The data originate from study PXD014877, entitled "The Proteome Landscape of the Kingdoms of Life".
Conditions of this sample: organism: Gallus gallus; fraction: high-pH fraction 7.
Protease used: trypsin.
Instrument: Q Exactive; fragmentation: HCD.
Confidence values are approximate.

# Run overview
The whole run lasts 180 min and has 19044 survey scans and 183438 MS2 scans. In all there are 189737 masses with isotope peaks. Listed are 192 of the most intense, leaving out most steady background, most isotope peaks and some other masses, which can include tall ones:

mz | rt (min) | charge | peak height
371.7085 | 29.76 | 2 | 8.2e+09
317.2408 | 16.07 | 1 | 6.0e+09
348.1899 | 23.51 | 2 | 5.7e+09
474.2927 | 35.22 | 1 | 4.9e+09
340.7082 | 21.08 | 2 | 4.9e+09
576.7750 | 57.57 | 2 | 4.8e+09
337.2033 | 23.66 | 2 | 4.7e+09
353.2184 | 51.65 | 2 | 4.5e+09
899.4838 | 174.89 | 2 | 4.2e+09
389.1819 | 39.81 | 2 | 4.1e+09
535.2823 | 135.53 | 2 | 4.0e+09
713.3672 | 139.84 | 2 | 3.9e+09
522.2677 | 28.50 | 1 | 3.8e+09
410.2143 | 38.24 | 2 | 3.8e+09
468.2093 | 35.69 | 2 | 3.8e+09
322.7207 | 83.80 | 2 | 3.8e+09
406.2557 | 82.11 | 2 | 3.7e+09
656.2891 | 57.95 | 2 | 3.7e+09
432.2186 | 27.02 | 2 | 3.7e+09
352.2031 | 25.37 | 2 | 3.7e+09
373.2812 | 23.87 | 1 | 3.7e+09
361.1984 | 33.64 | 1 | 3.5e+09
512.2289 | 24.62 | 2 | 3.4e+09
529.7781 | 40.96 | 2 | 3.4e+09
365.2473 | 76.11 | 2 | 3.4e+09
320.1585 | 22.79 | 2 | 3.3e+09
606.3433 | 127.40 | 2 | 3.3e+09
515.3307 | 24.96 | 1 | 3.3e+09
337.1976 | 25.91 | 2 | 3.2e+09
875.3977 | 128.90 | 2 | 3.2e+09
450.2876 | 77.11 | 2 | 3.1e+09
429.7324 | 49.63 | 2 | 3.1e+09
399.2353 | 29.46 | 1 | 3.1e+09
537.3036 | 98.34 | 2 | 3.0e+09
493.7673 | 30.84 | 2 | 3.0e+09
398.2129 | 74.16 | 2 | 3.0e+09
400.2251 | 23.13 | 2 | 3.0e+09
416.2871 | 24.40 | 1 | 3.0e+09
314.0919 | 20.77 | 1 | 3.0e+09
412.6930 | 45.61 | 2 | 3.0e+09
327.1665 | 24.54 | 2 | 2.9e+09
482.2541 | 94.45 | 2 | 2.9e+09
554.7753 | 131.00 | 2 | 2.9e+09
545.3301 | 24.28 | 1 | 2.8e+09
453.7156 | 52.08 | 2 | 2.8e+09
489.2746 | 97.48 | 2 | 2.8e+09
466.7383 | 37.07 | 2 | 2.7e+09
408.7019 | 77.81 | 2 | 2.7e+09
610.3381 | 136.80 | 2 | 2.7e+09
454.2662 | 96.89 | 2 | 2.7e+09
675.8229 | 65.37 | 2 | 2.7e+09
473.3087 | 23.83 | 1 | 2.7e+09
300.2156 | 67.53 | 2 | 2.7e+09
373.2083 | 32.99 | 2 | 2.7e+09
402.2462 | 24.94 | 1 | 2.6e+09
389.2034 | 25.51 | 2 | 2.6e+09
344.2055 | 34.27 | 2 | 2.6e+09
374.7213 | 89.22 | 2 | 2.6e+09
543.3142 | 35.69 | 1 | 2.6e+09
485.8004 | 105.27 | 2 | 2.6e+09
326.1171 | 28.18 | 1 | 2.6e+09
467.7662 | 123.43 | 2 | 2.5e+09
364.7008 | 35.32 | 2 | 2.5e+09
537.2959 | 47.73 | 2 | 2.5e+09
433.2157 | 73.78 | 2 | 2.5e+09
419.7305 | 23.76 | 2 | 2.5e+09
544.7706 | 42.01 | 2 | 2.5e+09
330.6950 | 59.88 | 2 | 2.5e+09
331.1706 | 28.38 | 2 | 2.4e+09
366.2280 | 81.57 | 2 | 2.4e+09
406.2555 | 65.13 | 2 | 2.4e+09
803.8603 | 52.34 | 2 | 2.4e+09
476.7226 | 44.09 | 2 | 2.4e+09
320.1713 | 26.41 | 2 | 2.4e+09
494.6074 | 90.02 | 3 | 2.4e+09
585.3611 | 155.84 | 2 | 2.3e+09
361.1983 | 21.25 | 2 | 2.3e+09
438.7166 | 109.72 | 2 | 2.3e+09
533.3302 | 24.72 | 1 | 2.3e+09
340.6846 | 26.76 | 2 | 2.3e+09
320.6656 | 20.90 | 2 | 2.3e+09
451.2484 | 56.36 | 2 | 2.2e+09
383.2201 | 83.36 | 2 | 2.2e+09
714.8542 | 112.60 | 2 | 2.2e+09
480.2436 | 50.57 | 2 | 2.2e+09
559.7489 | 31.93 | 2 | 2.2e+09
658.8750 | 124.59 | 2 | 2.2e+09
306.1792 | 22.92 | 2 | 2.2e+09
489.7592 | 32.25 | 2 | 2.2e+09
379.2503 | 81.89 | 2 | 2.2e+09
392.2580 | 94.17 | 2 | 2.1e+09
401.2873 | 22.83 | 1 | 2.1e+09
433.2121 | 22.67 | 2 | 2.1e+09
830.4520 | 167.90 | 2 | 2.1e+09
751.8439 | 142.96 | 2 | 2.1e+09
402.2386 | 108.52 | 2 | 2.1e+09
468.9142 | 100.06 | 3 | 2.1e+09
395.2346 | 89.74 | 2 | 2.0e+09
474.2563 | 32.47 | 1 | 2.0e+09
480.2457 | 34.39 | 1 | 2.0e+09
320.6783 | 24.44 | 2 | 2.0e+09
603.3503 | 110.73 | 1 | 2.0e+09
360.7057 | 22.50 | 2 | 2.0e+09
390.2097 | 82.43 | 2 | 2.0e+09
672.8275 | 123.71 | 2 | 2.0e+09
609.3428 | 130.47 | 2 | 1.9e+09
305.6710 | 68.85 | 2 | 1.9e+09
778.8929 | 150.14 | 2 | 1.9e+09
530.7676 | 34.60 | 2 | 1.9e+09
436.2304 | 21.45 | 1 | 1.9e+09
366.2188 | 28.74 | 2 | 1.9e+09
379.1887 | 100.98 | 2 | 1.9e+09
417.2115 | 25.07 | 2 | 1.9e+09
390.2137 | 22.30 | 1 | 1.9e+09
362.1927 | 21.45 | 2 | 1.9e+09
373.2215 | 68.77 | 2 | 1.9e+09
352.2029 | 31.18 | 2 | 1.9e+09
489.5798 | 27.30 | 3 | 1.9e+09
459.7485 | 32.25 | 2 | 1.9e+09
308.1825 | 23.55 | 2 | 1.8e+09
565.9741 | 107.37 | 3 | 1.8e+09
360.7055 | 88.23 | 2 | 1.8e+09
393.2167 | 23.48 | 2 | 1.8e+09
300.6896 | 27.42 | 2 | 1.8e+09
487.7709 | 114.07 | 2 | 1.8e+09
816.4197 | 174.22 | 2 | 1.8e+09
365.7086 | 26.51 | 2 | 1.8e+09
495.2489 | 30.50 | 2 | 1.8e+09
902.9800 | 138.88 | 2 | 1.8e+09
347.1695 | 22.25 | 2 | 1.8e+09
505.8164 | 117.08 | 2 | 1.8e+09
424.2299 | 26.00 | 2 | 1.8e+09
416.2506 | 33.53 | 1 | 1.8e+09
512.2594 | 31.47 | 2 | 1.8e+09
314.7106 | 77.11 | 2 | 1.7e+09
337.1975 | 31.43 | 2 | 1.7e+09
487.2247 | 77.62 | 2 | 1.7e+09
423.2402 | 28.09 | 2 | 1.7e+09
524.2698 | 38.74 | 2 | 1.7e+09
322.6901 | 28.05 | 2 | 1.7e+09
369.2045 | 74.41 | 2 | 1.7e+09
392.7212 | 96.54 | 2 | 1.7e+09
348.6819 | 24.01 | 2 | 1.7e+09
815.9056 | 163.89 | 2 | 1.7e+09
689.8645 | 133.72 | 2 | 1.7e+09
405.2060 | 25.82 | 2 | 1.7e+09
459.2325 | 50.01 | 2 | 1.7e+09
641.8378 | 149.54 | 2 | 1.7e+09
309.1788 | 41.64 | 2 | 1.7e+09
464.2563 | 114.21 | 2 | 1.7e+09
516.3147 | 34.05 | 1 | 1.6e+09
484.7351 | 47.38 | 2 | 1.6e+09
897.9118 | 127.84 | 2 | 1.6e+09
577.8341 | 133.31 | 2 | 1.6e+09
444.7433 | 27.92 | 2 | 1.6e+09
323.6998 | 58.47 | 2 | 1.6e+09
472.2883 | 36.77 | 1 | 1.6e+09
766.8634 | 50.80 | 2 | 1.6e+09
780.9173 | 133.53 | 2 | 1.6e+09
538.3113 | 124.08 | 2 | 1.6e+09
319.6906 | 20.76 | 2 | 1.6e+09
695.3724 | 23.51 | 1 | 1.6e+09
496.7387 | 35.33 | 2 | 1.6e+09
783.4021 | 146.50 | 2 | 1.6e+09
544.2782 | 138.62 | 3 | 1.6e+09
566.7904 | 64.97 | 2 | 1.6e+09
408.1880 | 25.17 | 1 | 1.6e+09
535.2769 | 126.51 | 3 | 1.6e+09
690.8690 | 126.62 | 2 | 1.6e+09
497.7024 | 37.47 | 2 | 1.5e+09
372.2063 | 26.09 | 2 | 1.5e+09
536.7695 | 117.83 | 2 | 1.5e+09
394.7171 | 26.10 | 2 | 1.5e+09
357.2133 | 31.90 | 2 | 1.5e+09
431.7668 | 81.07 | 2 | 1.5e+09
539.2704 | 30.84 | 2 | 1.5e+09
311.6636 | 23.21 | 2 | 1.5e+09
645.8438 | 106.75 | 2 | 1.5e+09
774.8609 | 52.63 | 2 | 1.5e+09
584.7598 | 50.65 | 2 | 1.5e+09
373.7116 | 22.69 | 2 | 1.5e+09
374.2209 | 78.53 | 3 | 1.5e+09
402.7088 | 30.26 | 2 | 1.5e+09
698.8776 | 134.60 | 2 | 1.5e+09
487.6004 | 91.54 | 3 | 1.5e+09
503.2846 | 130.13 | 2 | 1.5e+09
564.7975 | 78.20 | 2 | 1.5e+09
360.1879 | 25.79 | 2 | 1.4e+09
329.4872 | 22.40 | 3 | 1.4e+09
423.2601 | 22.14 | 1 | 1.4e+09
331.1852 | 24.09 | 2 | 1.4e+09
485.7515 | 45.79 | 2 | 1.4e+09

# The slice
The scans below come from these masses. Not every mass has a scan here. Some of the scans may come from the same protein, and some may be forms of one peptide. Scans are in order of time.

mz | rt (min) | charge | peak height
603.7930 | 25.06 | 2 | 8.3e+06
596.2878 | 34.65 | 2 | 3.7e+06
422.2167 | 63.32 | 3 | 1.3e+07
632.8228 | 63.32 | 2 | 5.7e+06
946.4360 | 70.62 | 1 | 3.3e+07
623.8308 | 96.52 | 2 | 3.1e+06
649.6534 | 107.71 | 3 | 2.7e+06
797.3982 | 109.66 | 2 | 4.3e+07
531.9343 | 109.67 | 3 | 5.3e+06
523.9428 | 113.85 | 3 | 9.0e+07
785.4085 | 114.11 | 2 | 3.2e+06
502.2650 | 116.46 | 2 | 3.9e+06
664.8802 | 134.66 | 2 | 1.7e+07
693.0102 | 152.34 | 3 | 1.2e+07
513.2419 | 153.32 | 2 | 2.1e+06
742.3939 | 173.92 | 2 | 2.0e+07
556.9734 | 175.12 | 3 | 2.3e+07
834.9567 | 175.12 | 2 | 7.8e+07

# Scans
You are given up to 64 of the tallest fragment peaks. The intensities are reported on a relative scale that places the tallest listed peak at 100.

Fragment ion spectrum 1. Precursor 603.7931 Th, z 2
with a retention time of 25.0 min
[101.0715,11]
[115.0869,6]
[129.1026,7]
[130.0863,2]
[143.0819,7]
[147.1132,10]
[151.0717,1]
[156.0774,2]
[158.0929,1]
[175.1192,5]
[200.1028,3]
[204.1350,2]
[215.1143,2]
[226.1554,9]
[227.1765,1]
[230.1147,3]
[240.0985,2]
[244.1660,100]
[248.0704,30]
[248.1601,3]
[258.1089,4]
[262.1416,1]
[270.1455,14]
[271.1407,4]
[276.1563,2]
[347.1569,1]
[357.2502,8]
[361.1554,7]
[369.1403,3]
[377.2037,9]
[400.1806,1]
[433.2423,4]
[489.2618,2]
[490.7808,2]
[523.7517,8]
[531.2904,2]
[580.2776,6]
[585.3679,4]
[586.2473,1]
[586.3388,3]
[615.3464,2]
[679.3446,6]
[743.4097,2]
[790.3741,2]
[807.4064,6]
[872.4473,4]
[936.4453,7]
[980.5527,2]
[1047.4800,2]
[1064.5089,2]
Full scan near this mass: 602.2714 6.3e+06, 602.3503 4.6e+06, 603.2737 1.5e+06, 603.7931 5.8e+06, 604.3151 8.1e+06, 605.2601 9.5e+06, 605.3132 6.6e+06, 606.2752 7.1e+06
Peak assignments: y1+ +K = 147.1132, y2+ +T = 248.1601, y4+ +NA = 433.2423, y5+ +M[+15.9949] = 580.2776, y6+ +V = 679.3446, y7+ +Q = 807.4064, y8+ +E = 936.4453, y9+ +Q = 1064.5089, b2+ +AA = 143.0819, b3+ +Q = 271.1407, b4+ +E = 400.1806, y1-H2O+ = 129.1026, y1-NH3+ = 130.0863, y6-CH4SO+ = 615.3464, y7-CH4SO+ = 743.4097, y7-NH3+ = 790.3741, y8-CH4SO+ = 872.4473, y9-NH3+ = 1047.4800, y9-H2O++ = 523.7517, a2+ = 115.0869, int VM[+15.9949]N = 361.1554, imm Q = 101.0715
Peptide: AAQEQVM[+15.9949]NATK - 0.99

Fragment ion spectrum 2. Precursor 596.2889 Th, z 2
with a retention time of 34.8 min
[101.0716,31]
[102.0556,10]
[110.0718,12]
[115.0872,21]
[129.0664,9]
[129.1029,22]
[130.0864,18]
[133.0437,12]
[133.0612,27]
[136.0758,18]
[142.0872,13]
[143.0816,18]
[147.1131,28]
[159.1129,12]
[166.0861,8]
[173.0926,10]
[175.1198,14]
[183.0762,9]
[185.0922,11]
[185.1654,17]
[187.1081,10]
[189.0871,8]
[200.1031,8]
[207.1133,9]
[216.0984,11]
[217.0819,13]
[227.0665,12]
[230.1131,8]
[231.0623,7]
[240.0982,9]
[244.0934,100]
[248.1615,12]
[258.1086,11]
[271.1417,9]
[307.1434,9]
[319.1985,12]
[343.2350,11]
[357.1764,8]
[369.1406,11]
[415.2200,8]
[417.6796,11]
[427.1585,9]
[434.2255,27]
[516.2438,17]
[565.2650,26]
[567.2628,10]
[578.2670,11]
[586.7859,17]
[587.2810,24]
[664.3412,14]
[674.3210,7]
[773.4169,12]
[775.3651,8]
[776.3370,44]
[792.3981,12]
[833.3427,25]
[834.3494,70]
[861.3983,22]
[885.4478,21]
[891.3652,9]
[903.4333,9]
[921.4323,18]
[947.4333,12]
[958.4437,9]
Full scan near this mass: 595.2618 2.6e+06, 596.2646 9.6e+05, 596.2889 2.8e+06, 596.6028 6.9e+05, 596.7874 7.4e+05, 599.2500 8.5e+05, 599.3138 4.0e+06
Relative to scan 1, the neutral mass is about 15.01 Da lighter. Recurring here: that scan's b2+, b3+, y1+ and y2+. Moved by the same mass: that scan's y5+ to 565.2650, y6+ to 664.3412, y7+ to 792.3981, y8+ to 921.4323.
Peak assignments: y1+ +K = 147.1131, y2+ +T = 248.1615, y3+ +A = 319.1985, y4+ +N[+0.9840] = 434.2255, y5+ +M = 565.2650, y6+ +V = 664.3412, y7+ +Q = 792.3981, y8+ +E = 921.4323, b2+ +AA = 143.0816, b3+ +Q = 271.1417, y1-H2O+ = 129.1029, y1-NH3+ = 130.0864, y7-NH3+ = 775.3651, y8-H2O+ = 903.4333, y9-H2O++ = 516.2438, a2+ = 115.0872, parent-H2O++ = 587.2810, int EQV = 357.1764, imm Q = 101.0716, imm E = 102.0556
Peptide: AAQEQVMN[+0.9840]ATK - 0.99

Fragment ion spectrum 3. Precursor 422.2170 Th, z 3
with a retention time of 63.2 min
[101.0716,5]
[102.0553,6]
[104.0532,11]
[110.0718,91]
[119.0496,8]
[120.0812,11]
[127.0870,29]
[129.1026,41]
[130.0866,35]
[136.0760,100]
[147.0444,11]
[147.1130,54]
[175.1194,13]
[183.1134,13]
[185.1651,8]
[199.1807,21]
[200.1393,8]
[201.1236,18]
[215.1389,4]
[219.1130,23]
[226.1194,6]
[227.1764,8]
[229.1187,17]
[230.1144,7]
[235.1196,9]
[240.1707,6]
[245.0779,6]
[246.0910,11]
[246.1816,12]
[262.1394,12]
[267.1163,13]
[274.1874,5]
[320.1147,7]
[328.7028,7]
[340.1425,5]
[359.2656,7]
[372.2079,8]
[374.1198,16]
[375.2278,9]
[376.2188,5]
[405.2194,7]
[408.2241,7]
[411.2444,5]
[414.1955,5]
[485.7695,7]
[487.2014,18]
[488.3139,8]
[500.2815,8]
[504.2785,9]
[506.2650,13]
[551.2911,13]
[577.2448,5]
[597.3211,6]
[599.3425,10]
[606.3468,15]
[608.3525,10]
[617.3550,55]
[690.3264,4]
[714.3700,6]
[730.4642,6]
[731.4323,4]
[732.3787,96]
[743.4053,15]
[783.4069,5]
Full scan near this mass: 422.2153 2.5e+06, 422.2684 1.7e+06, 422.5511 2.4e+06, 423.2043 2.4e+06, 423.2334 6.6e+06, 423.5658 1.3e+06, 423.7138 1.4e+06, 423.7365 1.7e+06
Peak assignments: y1+ +K = 147.1130, y6+ = 606.3468, y7+ +H = 743.4053, y7++ = 372.2079, y9++ +NL = 485.7695, y10++ +M = 551.2911, y1-H2O+ = 129.1026, y1-NH3+ = 130.0866, y4-NH3++ = 201.1236, a2+ = 267.1163, imm M = 104.0532, imm H = 110.0718, imm Y = 136.0760
Peptide: YMNLHSTTGIK - 0.99

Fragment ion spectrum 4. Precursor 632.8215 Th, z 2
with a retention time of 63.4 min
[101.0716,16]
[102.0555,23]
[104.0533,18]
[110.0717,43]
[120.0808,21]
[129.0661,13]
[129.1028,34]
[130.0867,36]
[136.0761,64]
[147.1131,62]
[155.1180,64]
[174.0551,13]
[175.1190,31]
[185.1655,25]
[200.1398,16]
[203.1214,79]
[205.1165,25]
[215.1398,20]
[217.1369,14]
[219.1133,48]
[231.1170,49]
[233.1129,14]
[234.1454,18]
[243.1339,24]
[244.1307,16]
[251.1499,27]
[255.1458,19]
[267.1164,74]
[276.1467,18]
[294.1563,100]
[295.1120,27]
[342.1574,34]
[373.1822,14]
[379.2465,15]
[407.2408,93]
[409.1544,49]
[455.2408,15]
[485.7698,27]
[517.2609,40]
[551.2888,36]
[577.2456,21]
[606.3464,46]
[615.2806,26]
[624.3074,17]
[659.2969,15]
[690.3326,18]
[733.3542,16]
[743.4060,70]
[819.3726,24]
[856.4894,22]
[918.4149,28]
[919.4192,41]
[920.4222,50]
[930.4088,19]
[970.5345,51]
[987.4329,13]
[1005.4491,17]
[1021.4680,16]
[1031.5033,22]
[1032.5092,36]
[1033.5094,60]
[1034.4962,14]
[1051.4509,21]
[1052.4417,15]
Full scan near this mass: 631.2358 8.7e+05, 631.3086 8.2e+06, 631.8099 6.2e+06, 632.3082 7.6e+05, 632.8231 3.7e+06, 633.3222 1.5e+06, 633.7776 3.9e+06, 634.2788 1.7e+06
Same neutral mass as scan 3, at another charge and at about the same time. Shared peaks include scan 3's y1+, y6+, y7+, y9++ and y10++.
Peak assignments: y1+ +K = 147.1131, y6+ = 606.3464, y7+ +H = 743.4060, y8+ +L = 856.4894, y9+ +N = 970.5345, y9++ = 485.7698, y10++ +M = 551.2888, b2+ +YM = 295.1120, b3+ +N = 409.1544, b5+ +LH = 659.2969, b9+ = 1005.4491, y1-H2O+ = 129.1028, y1-NH3+ = 130.0867, b8-H2O+ = 930.4088, b9-H2O+ = 987.4329, a2+ = 267.1164, parent-NH3++ = 624.3074, imm M = 104.0533, imm H = 110.0717, imm Y = 136.0761
Peptide: YMNLHSTTGIK - 0.99

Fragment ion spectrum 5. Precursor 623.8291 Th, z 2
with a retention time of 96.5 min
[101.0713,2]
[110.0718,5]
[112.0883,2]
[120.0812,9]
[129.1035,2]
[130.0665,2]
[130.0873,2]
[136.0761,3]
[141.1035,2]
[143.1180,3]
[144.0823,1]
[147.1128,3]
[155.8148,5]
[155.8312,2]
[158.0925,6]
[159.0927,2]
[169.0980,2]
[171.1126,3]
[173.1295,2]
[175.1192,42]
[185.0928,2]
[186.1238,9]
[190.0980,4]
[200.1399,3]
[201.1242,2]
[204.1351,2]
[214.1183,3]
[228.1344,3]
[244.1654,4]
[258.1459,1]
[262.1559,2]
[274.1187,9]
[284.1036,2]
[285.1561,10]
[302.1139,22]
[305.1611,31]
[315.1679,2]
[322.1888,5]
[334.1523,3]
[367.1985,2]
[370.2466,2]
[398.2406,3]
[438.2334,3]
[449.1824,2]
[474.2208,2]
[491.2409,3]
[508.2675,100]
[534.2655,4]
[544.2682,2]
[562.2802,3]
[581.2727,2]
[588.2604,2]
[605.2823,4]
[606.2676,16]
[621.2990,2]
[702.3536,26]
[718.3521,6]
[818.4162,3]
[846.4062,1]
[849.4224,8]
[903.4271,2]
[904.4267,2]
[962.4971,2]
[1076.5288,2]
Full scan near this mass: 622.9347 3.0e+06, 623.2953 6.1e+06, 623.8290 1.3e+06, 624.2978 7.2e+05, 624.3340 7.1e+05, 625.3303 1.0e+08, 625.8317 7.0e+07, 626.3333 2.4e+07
Peak assignments: y1+ +R = 175.1192, y5+ = 534.2655, y7+ +PA = 702.3536, y8+ +F = 849.4224, y9+ +L = 962.4971, b2+ +AV = 171.1126, b3+ +N = 285.1561, b4+ +L = 398.2406, y1-NH3+ = 158.0925, a2+ = 143.1180, a4+ = 370.2466, imm R-NH3 = 112.0883, imm F = 120.0812
Peptide: AVNLFPAGTNSR - 0.99

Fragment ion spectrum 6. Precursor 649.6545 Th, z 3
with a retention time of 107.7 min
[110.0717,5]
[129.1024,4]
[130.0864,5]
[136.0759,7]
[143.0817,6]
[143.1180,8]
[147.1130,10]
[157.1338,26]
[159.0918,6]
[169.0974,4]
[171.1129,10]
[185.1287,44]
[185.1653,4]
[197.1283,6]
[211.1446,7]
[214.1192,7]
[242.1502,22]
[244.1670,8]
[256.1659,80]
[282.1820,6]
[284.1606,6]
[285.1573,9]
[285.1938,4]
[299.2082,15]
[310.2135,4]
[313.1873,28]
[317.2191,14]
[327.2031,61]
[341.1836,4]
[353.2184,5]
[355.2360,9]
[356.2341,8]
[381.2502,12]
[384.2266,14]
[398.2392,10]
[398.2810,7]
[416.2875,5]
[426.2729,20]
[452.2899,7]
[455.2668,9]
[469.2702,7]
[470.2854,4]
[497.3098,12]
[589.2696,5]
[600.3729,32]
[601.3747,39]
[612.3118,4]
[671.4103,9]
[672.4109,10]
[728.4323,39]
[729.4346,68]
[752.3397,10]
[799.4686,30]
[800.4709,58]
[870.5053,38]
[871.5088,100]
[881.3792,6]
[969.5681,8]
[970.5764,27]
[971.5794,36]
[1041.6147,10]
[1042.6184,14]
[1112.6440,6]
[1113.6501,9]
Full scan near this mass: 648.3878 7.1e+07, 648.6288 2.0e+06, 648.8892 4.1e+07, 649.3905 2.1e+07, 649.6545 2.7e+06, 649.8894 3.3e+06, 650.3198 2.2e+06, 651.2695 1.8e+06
Peak assignments: y1+ +K = 147.1130, y2+ +P = 244.1670, y5+ +C[+57.0215]GQ = 589.2696, y6+ +Y = 752.3397, y7+ +E = 881.3792, y1-H2O+ = 129.1024, y1-NH3+ = 130.0864, imm Y = 136.0759, imm W = 159.0918
Peptide: NPELLK[+57.0215]QWEYC[+57.0215]GQPK - 0.25 / [+57.0215]-NPELLKQWEYC[+57.0215]GQPK - 0.05 / anything else - 0.70

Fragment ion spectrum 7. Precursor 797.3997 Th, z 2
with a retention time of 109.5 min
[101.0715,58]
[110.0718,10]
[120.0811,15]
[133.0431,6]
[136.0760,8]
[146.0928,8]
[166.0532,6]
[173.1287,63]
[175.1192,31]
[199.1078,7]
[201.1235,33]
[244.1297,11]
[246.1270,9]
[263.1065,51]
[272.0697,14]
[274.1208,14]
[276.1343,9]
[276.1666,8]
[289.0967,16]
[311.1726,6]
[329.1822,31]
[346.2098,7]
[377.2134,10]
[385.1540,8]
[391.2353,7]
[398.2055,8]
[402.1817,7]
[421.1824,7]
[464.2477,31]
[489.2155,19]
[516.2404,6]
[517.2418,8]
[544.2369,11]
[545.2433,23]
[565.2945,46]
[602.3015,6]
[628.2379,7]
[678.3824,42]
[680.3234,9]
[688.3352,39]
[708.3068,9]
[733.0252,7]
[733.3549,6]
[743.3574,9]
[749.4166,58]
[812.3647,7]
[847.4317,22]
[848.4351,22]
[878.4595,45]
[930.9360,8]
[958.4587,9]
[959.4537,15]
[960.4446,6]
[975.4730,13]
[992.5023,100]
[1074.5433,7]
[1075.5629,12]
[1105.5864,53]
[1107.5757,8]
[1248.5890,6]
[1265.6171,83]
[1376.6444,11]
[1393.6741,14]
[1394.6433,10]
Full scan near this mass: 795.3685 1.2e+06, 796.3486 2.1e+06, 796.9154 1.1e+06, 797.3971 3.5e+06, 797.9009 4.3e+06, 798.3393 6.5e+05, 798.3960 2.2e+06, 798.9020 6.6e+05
Peak assignments: y1+ +R = 175.1192, y2+ +T = 276.1666, y3+ +T = 377.2134, y4+ +S = 464.2477, y5+ +T = 565.2945, y6+ +L = 678.3824, y7+ +A = 749.4166, y8+ +E = 878.4595, y9+ +N = 992.5023, y10+ +L = 1105.5864, y11+ +C[+57.0215] = 1265.6171, y12+ +Q = 1393.6741, b2+ +SL = 201.1235, b3+ +Q = 329.1822, b4+ +C[+57.0215] = 489.2155, b5+ +L = 602.3015, y9-NH3+ = 975.4730, y11-NH3+ = 1248.5890, y12-NH3+ = 1376.6444, y12-H2O++ = 688.3352, b3-H2O+ = 311.1726, a2+ = 173.1287, int C[+57.0215]L-CO = 246.1270, int C[+57.0215]L = 274.1208, int QC[+57.0215] = 289.0967, int LQC[+57.0215] = 402.1817, imm Q = 101.0715, imm C(cam) = 133.0431
Peptide: SLQC[+57.0215]LNEALTSTTR - 0.99

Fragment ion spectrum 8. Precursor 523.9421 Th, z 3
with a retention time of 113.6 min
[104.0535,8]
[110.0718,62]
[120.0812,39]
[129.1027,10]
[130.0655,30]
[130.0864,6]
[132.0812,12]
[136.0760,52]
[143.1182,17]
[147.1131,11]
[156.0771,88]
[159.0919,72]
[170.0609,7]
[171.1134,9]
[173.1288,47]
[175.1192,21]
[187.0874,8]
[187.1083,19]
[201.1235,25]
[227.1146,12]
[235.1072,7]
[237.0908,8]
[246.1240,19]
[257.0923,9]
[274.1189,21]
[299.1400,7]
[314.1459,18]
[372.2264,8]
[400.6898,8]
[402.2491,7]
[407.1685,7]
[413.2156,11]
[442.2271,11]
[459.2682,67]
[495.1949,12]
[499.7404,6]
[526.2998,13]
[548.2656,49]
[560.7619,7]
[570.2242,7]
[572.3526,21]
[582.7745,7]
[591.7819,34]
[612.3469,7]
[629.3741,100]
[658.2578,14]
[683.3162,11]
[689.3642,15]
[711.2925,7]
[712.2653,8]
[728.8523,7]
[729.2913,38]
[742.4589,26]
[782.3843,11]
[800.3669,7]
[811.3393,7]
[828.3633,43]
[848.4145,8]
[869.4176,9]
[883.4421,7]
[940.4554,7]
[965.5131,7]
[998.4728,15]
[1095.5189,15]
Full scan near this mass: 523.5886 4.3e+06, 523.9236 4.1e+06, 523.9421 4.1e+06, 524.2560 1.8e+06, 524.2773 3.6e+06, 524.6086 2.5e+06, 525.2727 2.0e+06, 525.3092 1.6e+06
Peak assignments: y1+ +R = 175.1192, y3+ +NI = 402.2491, y4+ +G = 459.2682, y5+ +L = 572.3526, y6+ +G = 629.3741, y7+ +L = 742.4589, b4+ = 495.1949, b5+ +Y = 658.2578, b6+ +A = 729.2913, b7+ +V = 828.3633, b9+ +LG = 998.4728, b9++ = 499.7404, y6-NH3+ = 612.3469, b6-H2O+ = 711.2925, b6-NH3+ = 712.2653, b7-NH3+ = 811.3393, a7+ = 800.3669, imm H = 110.0718, imm Y = 136.0760
Peptide: NQDHYAVLGLGNIR - 0.99

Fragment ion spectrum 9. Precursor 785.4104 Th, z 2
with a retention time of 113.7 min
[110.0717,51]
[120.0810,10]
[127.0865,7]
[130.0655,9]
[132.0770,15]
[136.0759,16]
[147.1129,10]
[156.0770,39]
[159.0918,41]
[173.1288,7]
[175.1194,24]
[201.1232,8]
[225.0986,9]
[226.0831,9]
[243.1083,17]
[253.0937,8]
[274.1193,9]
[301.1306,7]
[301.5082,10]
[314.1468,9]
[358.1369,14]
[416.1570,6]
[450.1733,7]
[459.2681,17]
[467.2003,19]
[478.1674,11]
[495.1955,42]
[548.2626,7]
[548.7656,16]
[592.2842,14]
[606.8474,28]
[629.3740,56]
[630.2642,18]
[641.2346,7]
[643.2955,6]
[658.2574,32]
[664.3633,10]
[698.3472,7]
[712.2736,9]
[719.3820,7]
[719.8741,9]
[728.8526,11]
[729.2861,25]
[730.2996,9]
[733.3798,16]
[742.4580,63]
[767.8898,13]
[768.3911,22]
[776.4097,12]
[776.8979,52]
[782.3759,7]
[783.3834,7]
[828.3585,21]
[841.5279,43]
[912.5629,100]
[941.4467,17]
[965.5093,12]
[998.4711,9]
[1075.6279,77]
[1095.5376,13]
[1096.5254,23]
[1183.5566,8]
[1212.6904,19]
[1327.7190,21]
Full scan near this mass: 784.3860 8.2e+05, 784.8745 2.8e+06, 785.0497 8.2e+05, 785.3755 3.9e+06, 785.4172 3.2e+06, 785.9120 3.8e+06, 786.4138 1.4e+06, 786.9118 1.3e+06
Same neutral mass as scan 8, in a different charge state and at about the same time. Shared peaks include scan 8's b4+, b5+, b7+, b9+, y1+, y4+, y6+ and y7+.
Peak assignments: y1+ +R = 175.1194, y4+ +GNI = 459.2681, y6+ +GL = 629.3740, y7+ +L = 742.4580, y8+ +V = 841.5279, y9+ +A = 912.5629, y10+ +Y = 1075.6279, y11+ +H = 1212.6904, y11++ = 606.8474, y12+ +D = 1327.7190, y12++ = 664.3633, b2+ +NQ = 243.1083, b3+ +D = 358.1369, b4+ +H = 495.1955, b5+ +Y = 658.2574, b7+ +AV = 828.3585, b8+ +L = 941.4467, b9+ +G = 998.4711, y13-H2O++ = 719.3820, y13-NH3++ = 719.8741, b2-H2O+ = 225.0986, b2-NH3+ = 226.0831, b4-NH3+ = 478.1674, b5-NH3+ = 641.2346, b6-NH3+ = 712.2736, a4+ = 467.2003, a5+ = 630.2642, parent-H2O++ = 776.4097, parent-NH3++ = 776.8979, int DH = 253.0937, int HY = 301.1306, int DHY = 416.1570, imm H = 110.0717, imm Y = 136.0759
Peptide: NQDHYAVLGLGNIR - 0.99

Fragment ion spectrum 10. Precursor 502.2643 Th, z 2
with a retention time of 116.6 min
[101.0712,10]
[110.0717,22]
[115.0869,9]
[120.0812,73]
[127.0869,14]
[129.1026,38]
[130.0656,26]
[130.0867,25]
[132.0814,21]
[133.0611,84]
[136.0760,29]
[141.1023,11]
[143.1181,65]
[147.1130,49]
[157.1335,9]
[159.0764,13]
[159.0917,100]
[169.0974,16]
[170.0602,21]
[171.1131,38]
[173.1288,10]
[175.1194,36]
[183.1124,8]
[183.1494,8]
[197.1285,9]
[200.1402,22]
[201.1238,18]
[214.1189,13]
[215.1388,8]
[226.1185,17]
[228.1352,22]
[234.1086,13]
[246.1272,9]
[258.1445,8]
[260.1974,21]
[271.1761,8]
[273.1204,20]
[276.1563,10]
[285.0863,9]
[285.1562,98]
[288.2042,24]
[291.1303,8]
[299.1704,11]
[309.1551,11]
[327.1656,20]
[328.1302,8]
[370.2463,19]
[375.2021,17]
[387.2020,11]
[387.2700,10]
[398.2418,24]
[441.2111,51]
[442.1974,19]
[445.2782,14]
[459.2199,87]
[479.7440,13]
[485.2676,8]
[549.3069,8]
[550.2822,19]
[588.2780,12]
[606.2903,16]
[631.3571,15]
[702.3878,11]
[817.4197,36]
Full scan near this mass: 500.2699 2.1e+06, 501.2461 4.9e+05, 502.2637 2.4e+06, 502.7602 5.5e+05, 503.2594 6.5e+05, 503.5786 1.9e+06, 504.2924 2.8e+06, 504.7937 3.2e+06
Against scan 5, the neutral mass is about 243.13 Da lighter. The peaks in common include that scan's b2+, b3+ and b4+. Shifted by that mass: scan 5's y5+ to 291.1303 (y3+ here), y7+ to 459.2199 (y5+ here), y8+ to 606.2903 (y6+ here).
Peak assignments: y1+ +N = 133.0611, y2+ +T = 234.1086, y3+ +G = 291.1303, y5+ +PA = 459.2199, y6+ +F = 606.2903, b2+ +AV = 171.1131, b3+ +N = 285.1562, b4+ +L = 398.2418, y3-H2O+ = 273.1204, y5-H2O+ = 441.2111, y5-NH3+ = 442.1974, y6-H2O+ = 588.2780, a2+ = 143.1181, a4+ = 370.2463, int PA-CO = 141.1023, int GT = 159.0764, int PA = 169.0974, int NL-CO = 200.1402, int VN = 214.1189, int PAG = 226.1185, int NL = 228.1352, int PAGT = 327.1656, int NLF = 375.2021, imm F = 120.0812
Peptide: AVNLFPAGTN - 0.99

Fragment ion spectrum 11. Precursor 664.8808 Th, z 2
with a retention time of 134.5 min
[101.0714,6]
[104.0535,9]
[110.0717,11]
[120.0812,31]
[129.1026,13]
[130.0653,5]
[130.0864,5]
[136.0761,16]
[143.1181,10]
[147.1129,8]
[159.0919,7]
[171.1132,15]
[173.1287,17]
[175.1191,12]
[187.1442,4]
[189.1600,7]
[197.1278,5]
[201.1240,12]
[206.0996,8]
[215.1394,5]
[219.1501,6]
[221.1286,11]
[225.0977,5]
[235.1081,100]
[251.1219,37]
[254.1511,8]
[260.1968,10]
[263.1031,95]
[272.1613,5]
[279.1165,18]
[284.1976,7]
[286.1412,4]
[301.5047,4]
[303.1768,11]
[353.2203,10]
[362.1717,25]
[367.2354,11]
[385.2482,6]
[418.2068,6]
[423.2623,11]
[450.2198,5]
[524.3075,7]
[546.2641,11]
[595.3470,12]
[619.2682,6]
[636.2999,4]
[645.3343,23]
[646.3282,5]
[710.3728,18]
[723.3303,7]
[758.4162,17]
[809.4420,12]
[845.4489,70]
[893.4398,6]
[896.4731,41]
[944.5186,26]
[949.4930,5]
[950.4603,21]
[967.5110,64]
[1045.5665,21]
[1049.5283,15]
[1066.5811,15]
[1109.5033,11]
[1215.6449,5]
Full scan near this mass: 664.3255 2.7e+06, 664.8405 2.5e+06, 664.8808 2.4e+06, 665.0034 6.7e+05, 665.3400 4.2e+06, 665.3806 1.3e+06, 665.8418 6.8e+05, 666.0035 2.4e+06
Peak assignments: y1+ +R = 175.1191, y3+ +AG = 303.1768, y4+ +D = 418.2068, y5+ +Q = 546.2641, y6+ +V = 645.3343, y7+ +L = 758.4162, y8+ +S = 845.4489, y9+ +V = 944.5186, y10+ +T = 1045.5665, b2+ +LG = 171.1132, b3+ +L = 284.1976, b4+ +T = 385.2482, b4-H2O+ = 367.2354, a2+ = 143.1181, int GLT-H2O = 254.1511, int GLT = 272.1613, imm Q = 101.0714
Peptide: LGLTVSLVQDAGR - 0.99

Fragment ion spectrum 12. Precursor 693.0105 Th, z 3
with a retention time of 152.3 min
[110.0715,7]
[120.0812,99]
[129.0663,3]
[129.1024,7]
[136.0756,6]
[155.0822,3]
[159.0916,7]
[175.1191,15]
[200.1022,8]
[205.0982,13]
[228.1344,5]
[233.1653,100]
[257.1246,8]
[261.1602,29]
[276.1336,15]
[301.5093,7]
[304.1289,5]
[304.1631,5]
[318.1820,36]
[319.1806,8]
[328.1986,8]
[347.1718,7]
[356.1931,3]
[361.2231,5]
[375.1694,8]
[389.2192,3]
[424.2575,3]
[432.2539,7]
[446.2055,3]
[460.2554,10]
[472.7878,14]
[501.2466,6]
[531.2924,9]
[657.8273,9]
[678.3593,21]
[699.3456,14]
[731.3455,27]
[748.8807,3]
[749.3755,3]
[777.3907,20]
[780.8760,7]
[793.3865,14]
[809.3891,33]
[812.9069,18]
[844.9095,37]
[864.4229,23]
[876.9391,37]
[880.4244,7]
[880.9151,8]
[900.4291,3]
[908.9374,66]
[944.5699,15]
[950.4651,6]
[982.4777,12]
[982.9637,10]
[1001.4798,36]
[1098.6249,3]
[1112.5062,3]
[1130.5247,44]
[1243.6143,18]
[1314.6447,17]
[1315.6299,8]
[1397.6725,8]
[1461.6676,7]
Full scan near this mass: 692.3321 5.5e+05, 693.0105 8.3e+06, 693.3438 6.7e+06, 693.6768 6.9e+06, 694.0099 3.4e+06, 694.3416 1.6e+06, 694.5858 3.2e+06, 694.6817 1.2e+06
Peak assignments: none made
Peptide: unidentified

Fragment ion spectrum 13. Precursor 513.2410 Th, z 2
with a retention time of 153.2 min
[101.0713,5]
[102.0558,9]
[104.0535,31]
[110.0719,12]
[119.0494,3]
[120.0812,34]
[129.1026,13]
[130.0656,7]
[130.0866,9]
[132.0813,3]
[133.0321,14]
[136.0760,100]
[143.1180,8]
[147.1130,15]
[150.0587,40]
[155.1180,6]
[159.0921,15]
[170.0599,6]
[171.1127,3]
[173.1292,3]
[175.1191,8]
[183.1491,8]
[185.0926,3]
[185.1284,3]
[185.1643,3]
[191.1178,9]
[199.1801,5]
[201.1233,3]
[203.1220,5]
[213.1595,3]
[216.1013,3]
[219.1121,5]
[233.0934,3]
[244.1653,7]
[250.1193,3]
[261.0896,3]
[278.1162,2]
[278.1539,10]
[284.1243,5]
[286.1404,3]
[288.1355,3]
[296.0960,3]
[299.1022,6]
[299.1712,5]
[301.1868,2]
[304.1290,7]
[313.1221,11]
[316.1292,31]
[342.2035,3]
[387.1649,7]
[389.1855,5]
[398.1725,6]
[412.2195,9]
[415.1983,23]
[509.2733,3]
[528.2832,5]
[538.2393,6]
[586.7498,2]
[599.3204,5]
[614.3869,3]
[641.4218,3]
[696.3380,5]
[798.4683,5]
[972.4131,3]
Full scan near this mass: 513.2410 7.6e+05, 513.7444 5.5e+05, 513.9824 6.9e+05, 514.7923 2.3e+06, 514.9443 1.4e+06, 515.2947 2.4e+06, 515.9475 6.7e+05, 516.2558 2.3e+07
Peak assignments: y1+ +M = 150.0587, y2+ +Y = 313.1221, b2+ +WE = 316.1292, b3+ +V = 415.1983, b4+ +I = 528.2832, b5+ +A = 599.3204, b6-NH3+ = 696.3380, a2+ = 288.1355, int IA = 185.1284, int VI-CO = 185.1643, int VI = 213.1595, int NY-CO = 250.1193, int NY = 278.1162, int IAN = 299.1712, int EVI = 342.2035, imm E = 102.0558, imm M = 104.0535, imm Y = 136.0760, imm W = 159.0921
Peptide: WEVIANYM - 0.99

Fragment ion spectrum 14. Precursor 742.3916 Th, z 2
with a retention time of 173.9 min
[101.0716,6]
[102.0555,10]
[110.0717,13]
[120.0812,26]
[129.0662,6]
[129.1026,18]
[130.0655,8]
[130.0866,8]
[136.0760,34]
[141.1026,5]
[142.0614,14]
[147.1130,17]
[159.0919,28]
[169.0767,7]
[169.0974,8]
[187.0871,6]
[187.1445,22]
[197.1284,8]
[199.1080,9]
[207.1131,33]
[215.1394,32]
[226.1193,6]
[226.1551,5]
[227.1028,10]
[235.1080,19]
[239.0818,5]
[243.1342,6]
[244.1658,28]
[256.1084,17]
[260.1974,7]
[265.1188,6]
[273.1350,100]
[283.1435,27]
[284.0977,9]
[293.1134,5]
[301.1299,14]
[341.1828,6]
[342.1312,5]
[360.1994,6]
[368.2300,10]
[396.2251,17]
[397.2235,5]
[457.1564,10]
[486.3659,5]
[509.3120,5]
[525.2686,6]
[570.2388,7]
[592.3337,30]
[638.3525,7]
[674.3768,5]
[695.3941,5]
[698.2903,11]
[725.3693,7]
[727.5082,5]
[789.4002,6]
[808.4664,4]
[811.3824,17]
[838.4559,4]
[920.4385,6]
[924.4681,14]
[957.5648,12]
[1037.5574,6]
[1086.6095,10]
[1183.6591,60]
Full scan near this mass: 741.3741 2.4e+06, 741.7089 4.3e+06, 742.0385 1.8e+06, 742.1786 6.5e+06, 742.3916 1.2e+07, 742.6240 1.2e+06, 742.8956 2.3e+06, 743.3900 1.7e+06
Peak assignments: y1+ +K = 147.1130, y2+ +I = 260.1974, y4+ +LL = 486.3659, y6+ +LQ = 727.5082, y8+ +DD = 957.5648, y9+ +E = 1086.6095, y10+ +P = 1183.6591, y10++ = 592.3337, b2+ +NW = 301.1299, y1-H2O+ = 129.1026, y1-NH3+ = 130.0866, a2+ = 273.1350, int PED = 342.1312, int PEDD = 457.1564, int PEDDL = 570.2388, imm Q = 101.0716, imm E = 102.0555, imm W = 159.0919
Peptide: NWPEDDLQLLIK - 0.99

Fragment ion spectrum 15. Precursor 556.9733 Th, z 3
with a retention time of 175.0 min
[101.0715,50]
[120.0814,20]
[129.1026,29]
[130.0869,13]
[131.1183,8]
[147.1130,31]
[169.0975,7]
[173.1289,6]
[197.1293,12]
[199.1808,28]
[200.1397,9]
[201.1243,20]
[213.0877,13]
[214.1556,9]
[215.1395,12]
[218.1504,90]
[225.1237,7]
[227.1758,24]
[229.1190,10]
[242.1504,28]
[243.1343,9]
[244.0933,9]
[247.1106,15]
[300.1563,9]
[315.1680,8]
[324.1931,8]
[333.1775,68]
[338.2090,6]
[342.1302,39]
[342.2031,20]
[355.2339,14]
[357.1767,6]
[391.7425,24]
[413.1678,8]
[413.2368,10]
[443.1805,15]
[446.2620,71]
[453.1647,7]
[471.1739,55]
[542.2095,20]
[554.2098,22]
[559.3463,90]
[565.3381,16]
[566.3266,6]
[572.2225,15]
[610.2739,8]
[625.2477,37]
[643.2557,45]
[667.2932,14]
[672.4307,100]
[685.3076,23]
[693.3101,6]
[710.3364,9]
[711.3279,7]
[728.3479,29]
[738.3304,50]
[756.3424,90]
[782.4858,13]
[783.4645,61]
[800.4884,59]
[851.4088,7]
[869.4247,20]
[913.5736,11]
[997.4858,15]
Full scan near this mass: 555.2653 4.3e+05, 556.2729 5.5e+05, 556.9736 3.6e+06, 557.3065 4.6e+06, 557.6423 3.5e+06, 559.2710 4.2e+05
Peak assignments: y1+ +K = 147.1130, y2+ +A = 218.1504, y3+ +D = 333.1775, y4+ +I = 446.2620, y5+ +L = 559.3463, y6+ +L = 672.4307, y7+ +Q = 800.4884, y8+ +I = 913.5736, b2+ +AP = 169.0975, b4+ +DE = 413.1678, b5+ +E = 542.2095, b6+ +T = 643.2557, b7+ +L = 756.3424, b8+ +I = 869.4247, b9+ +Q = 997.4858, y1-H2O+ = 129.1026, y1-NH3+ = 130.0869, y2-H2O+ = 200.1397, y2-NH3+ = 201.1243, y3-H2O+ = 315.1680, y7-H2O+ = 782.4858, y7-NH3+ = 783.4645, y7-H2O++ = 391.7425, b6-H2O+ = 625.2477, b7-H2O+ = 738.3304, b8-H2O+ = 851.4088, a7+ = 728.3479, int TL-H2O = 197.1293, int LI-CO = 199.1808, int PD = 213.0877, int IQ-CO = 214.1556, int TL = 215.1395, int LI = 227.1758, int ID = 229.1190, int IQ = 242.1504, int IDA = 300.1563, int PDE = 342.1302, int LID = 342.2031, int LIQ = 355.2339, int PDEE = 471.1739, int PDEET = 572.2225, int PDEETL = 685.3076, imm Q = 101.0715
Peptide: APDEETLIQLLIDAK - 0.98

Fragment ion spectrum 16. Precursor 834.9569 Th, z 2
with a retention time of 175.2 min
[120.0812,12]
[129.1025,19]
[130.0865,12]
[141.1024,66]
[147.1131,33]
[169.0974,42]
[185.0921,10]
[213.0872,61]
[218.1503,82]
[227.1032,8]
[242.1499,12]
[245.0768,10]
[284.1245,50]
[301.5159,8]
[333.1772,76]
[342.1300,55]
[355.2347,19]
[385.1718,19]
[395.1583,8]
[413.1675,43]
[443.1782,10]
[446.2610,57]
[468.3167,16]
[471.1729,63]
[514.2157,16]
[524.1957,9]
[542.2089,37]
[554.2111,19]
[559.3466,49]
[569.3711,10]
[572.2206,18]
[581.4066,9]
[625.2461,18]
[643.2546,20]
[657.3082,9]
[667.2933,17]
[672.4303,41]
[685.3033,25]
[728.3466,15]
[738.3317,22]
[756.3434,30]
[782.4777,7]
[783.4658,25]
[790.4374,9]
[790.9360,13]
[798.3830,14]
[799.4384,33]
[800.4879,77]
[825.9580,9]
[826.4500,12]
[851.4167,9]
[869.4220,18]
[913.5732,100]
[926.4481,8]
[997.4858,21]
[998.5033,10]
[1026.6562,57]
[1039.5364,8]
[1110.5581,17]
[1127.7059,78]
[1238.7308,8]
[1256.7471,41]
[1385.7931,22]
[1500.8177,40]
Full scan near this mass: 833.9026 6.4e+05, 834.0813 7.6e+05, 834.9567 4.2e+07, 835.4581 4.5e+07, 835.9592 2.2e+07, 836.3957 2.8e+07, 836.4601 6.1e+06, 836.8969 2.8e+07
Same neutral mass as scan 15, in a different charge state and at about the same time. Recurring here: scan 15's y1+, y2+, y3+, y4+, y5+, y6+, y7+ and y8+.
Peak assignments: y1+ +K = 147.1131, y2+ +A = 218.1503, y3+ +D = 333.1772, y4+ +I = 446.2610, y5+ +L = 559.3466, y6+ +L = 672.4303, y7+ +Q = 800.4879, y8+ +I = 913.5732, y9+ +L = 1026.6562, y10+ +T = 1127.7059, y11+ +E = 1256.7471, y12+ +E = 1385.7931, y13+ +D = 1500.8177, y14++ +P = 799.4384, b2+ +AP = 169.0974, b3+ +D = 284.1245, b4+ +E = 413.1675, b5+ +E = 542.2089, b6+ +T = 643.2546, b7+ +L = 756.3434, b8+ +I = 869.4220, b9+ +Q = 997.4858, y1-H2O+ = 129.1025, y1-NH3+ = 130.0865, y7-H2O+ = 782.4777, y7-NH3+ = 783.4658, y11-H2O+ = 1238.7308, y14-H2O++ = 790.4374, b4-H2O+ = 395.1583, b5-H2O+ = 524.1957, b6-H2O+ = 625.2461, b7-H2O+ = 738.3317, b8-H2O+ = 851.4167, a2+ = 141.1024, a4+ = 385.1718, a5+ = 514.2157, a7+ = 728.3466, parent-H2O++ = 825.9580, parent-NH3++ = 826.4500, int PD-CO = 185.0921, int PD = 213.0872, int IQ = 242.1499, int DE = 245.0768, int PDE = 342.1300, int LIQ = 355.2347, int LIQL = 468.3167, int PDEE = 471.1729, int PDEET = 572.2206, int PDEETL = 685.3033, y14-H2O++ 13C = 790.9360
Peptide: APDEETLIQLLIDAK - 0.99

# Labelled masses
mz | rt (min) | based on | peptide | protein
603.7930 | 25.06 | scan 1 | AAQEQVM[+15.9949]NATK | DNAJC2
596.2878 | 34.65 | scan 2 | AAQEQVMN[+0.9840]ATK | DNAJC2
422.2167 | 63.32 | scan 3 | YMNLHSTTGIK | DNAJC2
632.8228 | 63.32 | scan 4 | YMNLHSTTGIK | DNAJC2
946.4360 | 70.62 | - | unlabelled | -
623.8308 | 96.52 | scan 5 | AVNLFPAGTNSR | DNAJC2
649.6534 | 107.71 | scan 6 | NPELLK[+57.0215]QWEYC[+57.0215]GQPK (only a guess) | PTRH2, if the peptide is right
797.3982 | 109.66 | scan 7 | SLQC[+57.0215]LNEALTSTTR | DNAJC2
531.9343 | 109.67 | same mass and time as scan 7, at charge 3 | SLQC[+57.0215]LNEALTSTTR | DNAJC2
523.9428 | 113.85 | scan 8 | NQDHYAVLGLGNIR | DNAJC2
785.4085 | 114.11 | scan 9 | NQDHYAVLGLGNIR | DNAJC2
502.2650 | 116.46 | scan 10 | AVNLFPAGTN | DNAJC2
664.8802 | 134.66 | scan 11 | LGLTVSLVQDAGR | PTRH2
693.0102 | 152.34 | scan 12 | unlabelled | -
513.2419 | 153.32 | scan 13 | WEVIANYM | DNAJC2
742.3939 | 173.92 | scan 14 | NWPEDDLQLLIK | DNAJC2
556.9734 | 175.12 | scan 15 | APDEETLIQLLIDAK | PTRH2
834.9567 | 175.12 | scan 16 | APDEETLIQLLIDAK | PTRH2

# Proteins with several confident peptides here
- Scans 1, 2, 3, 4, 5, 7, 8, 9, 10, 13 and 14: 8 peptides of DnaJ homolog subfamily C member 2 (DNAJC2, A0A8V0Y6K2). These scans cover residues 97-110, 402-415, 464-504 and 619-629 of its 632 residues.
- Scans 11, 15 and 16: 2 peptides of Peptidyl-tRNA hydrolase 2, mitochondrial (PTRH2, E1BWS4). These scans cover residues 112-126 and 128-140 of its 171 residues. Scan 6 may belong here too.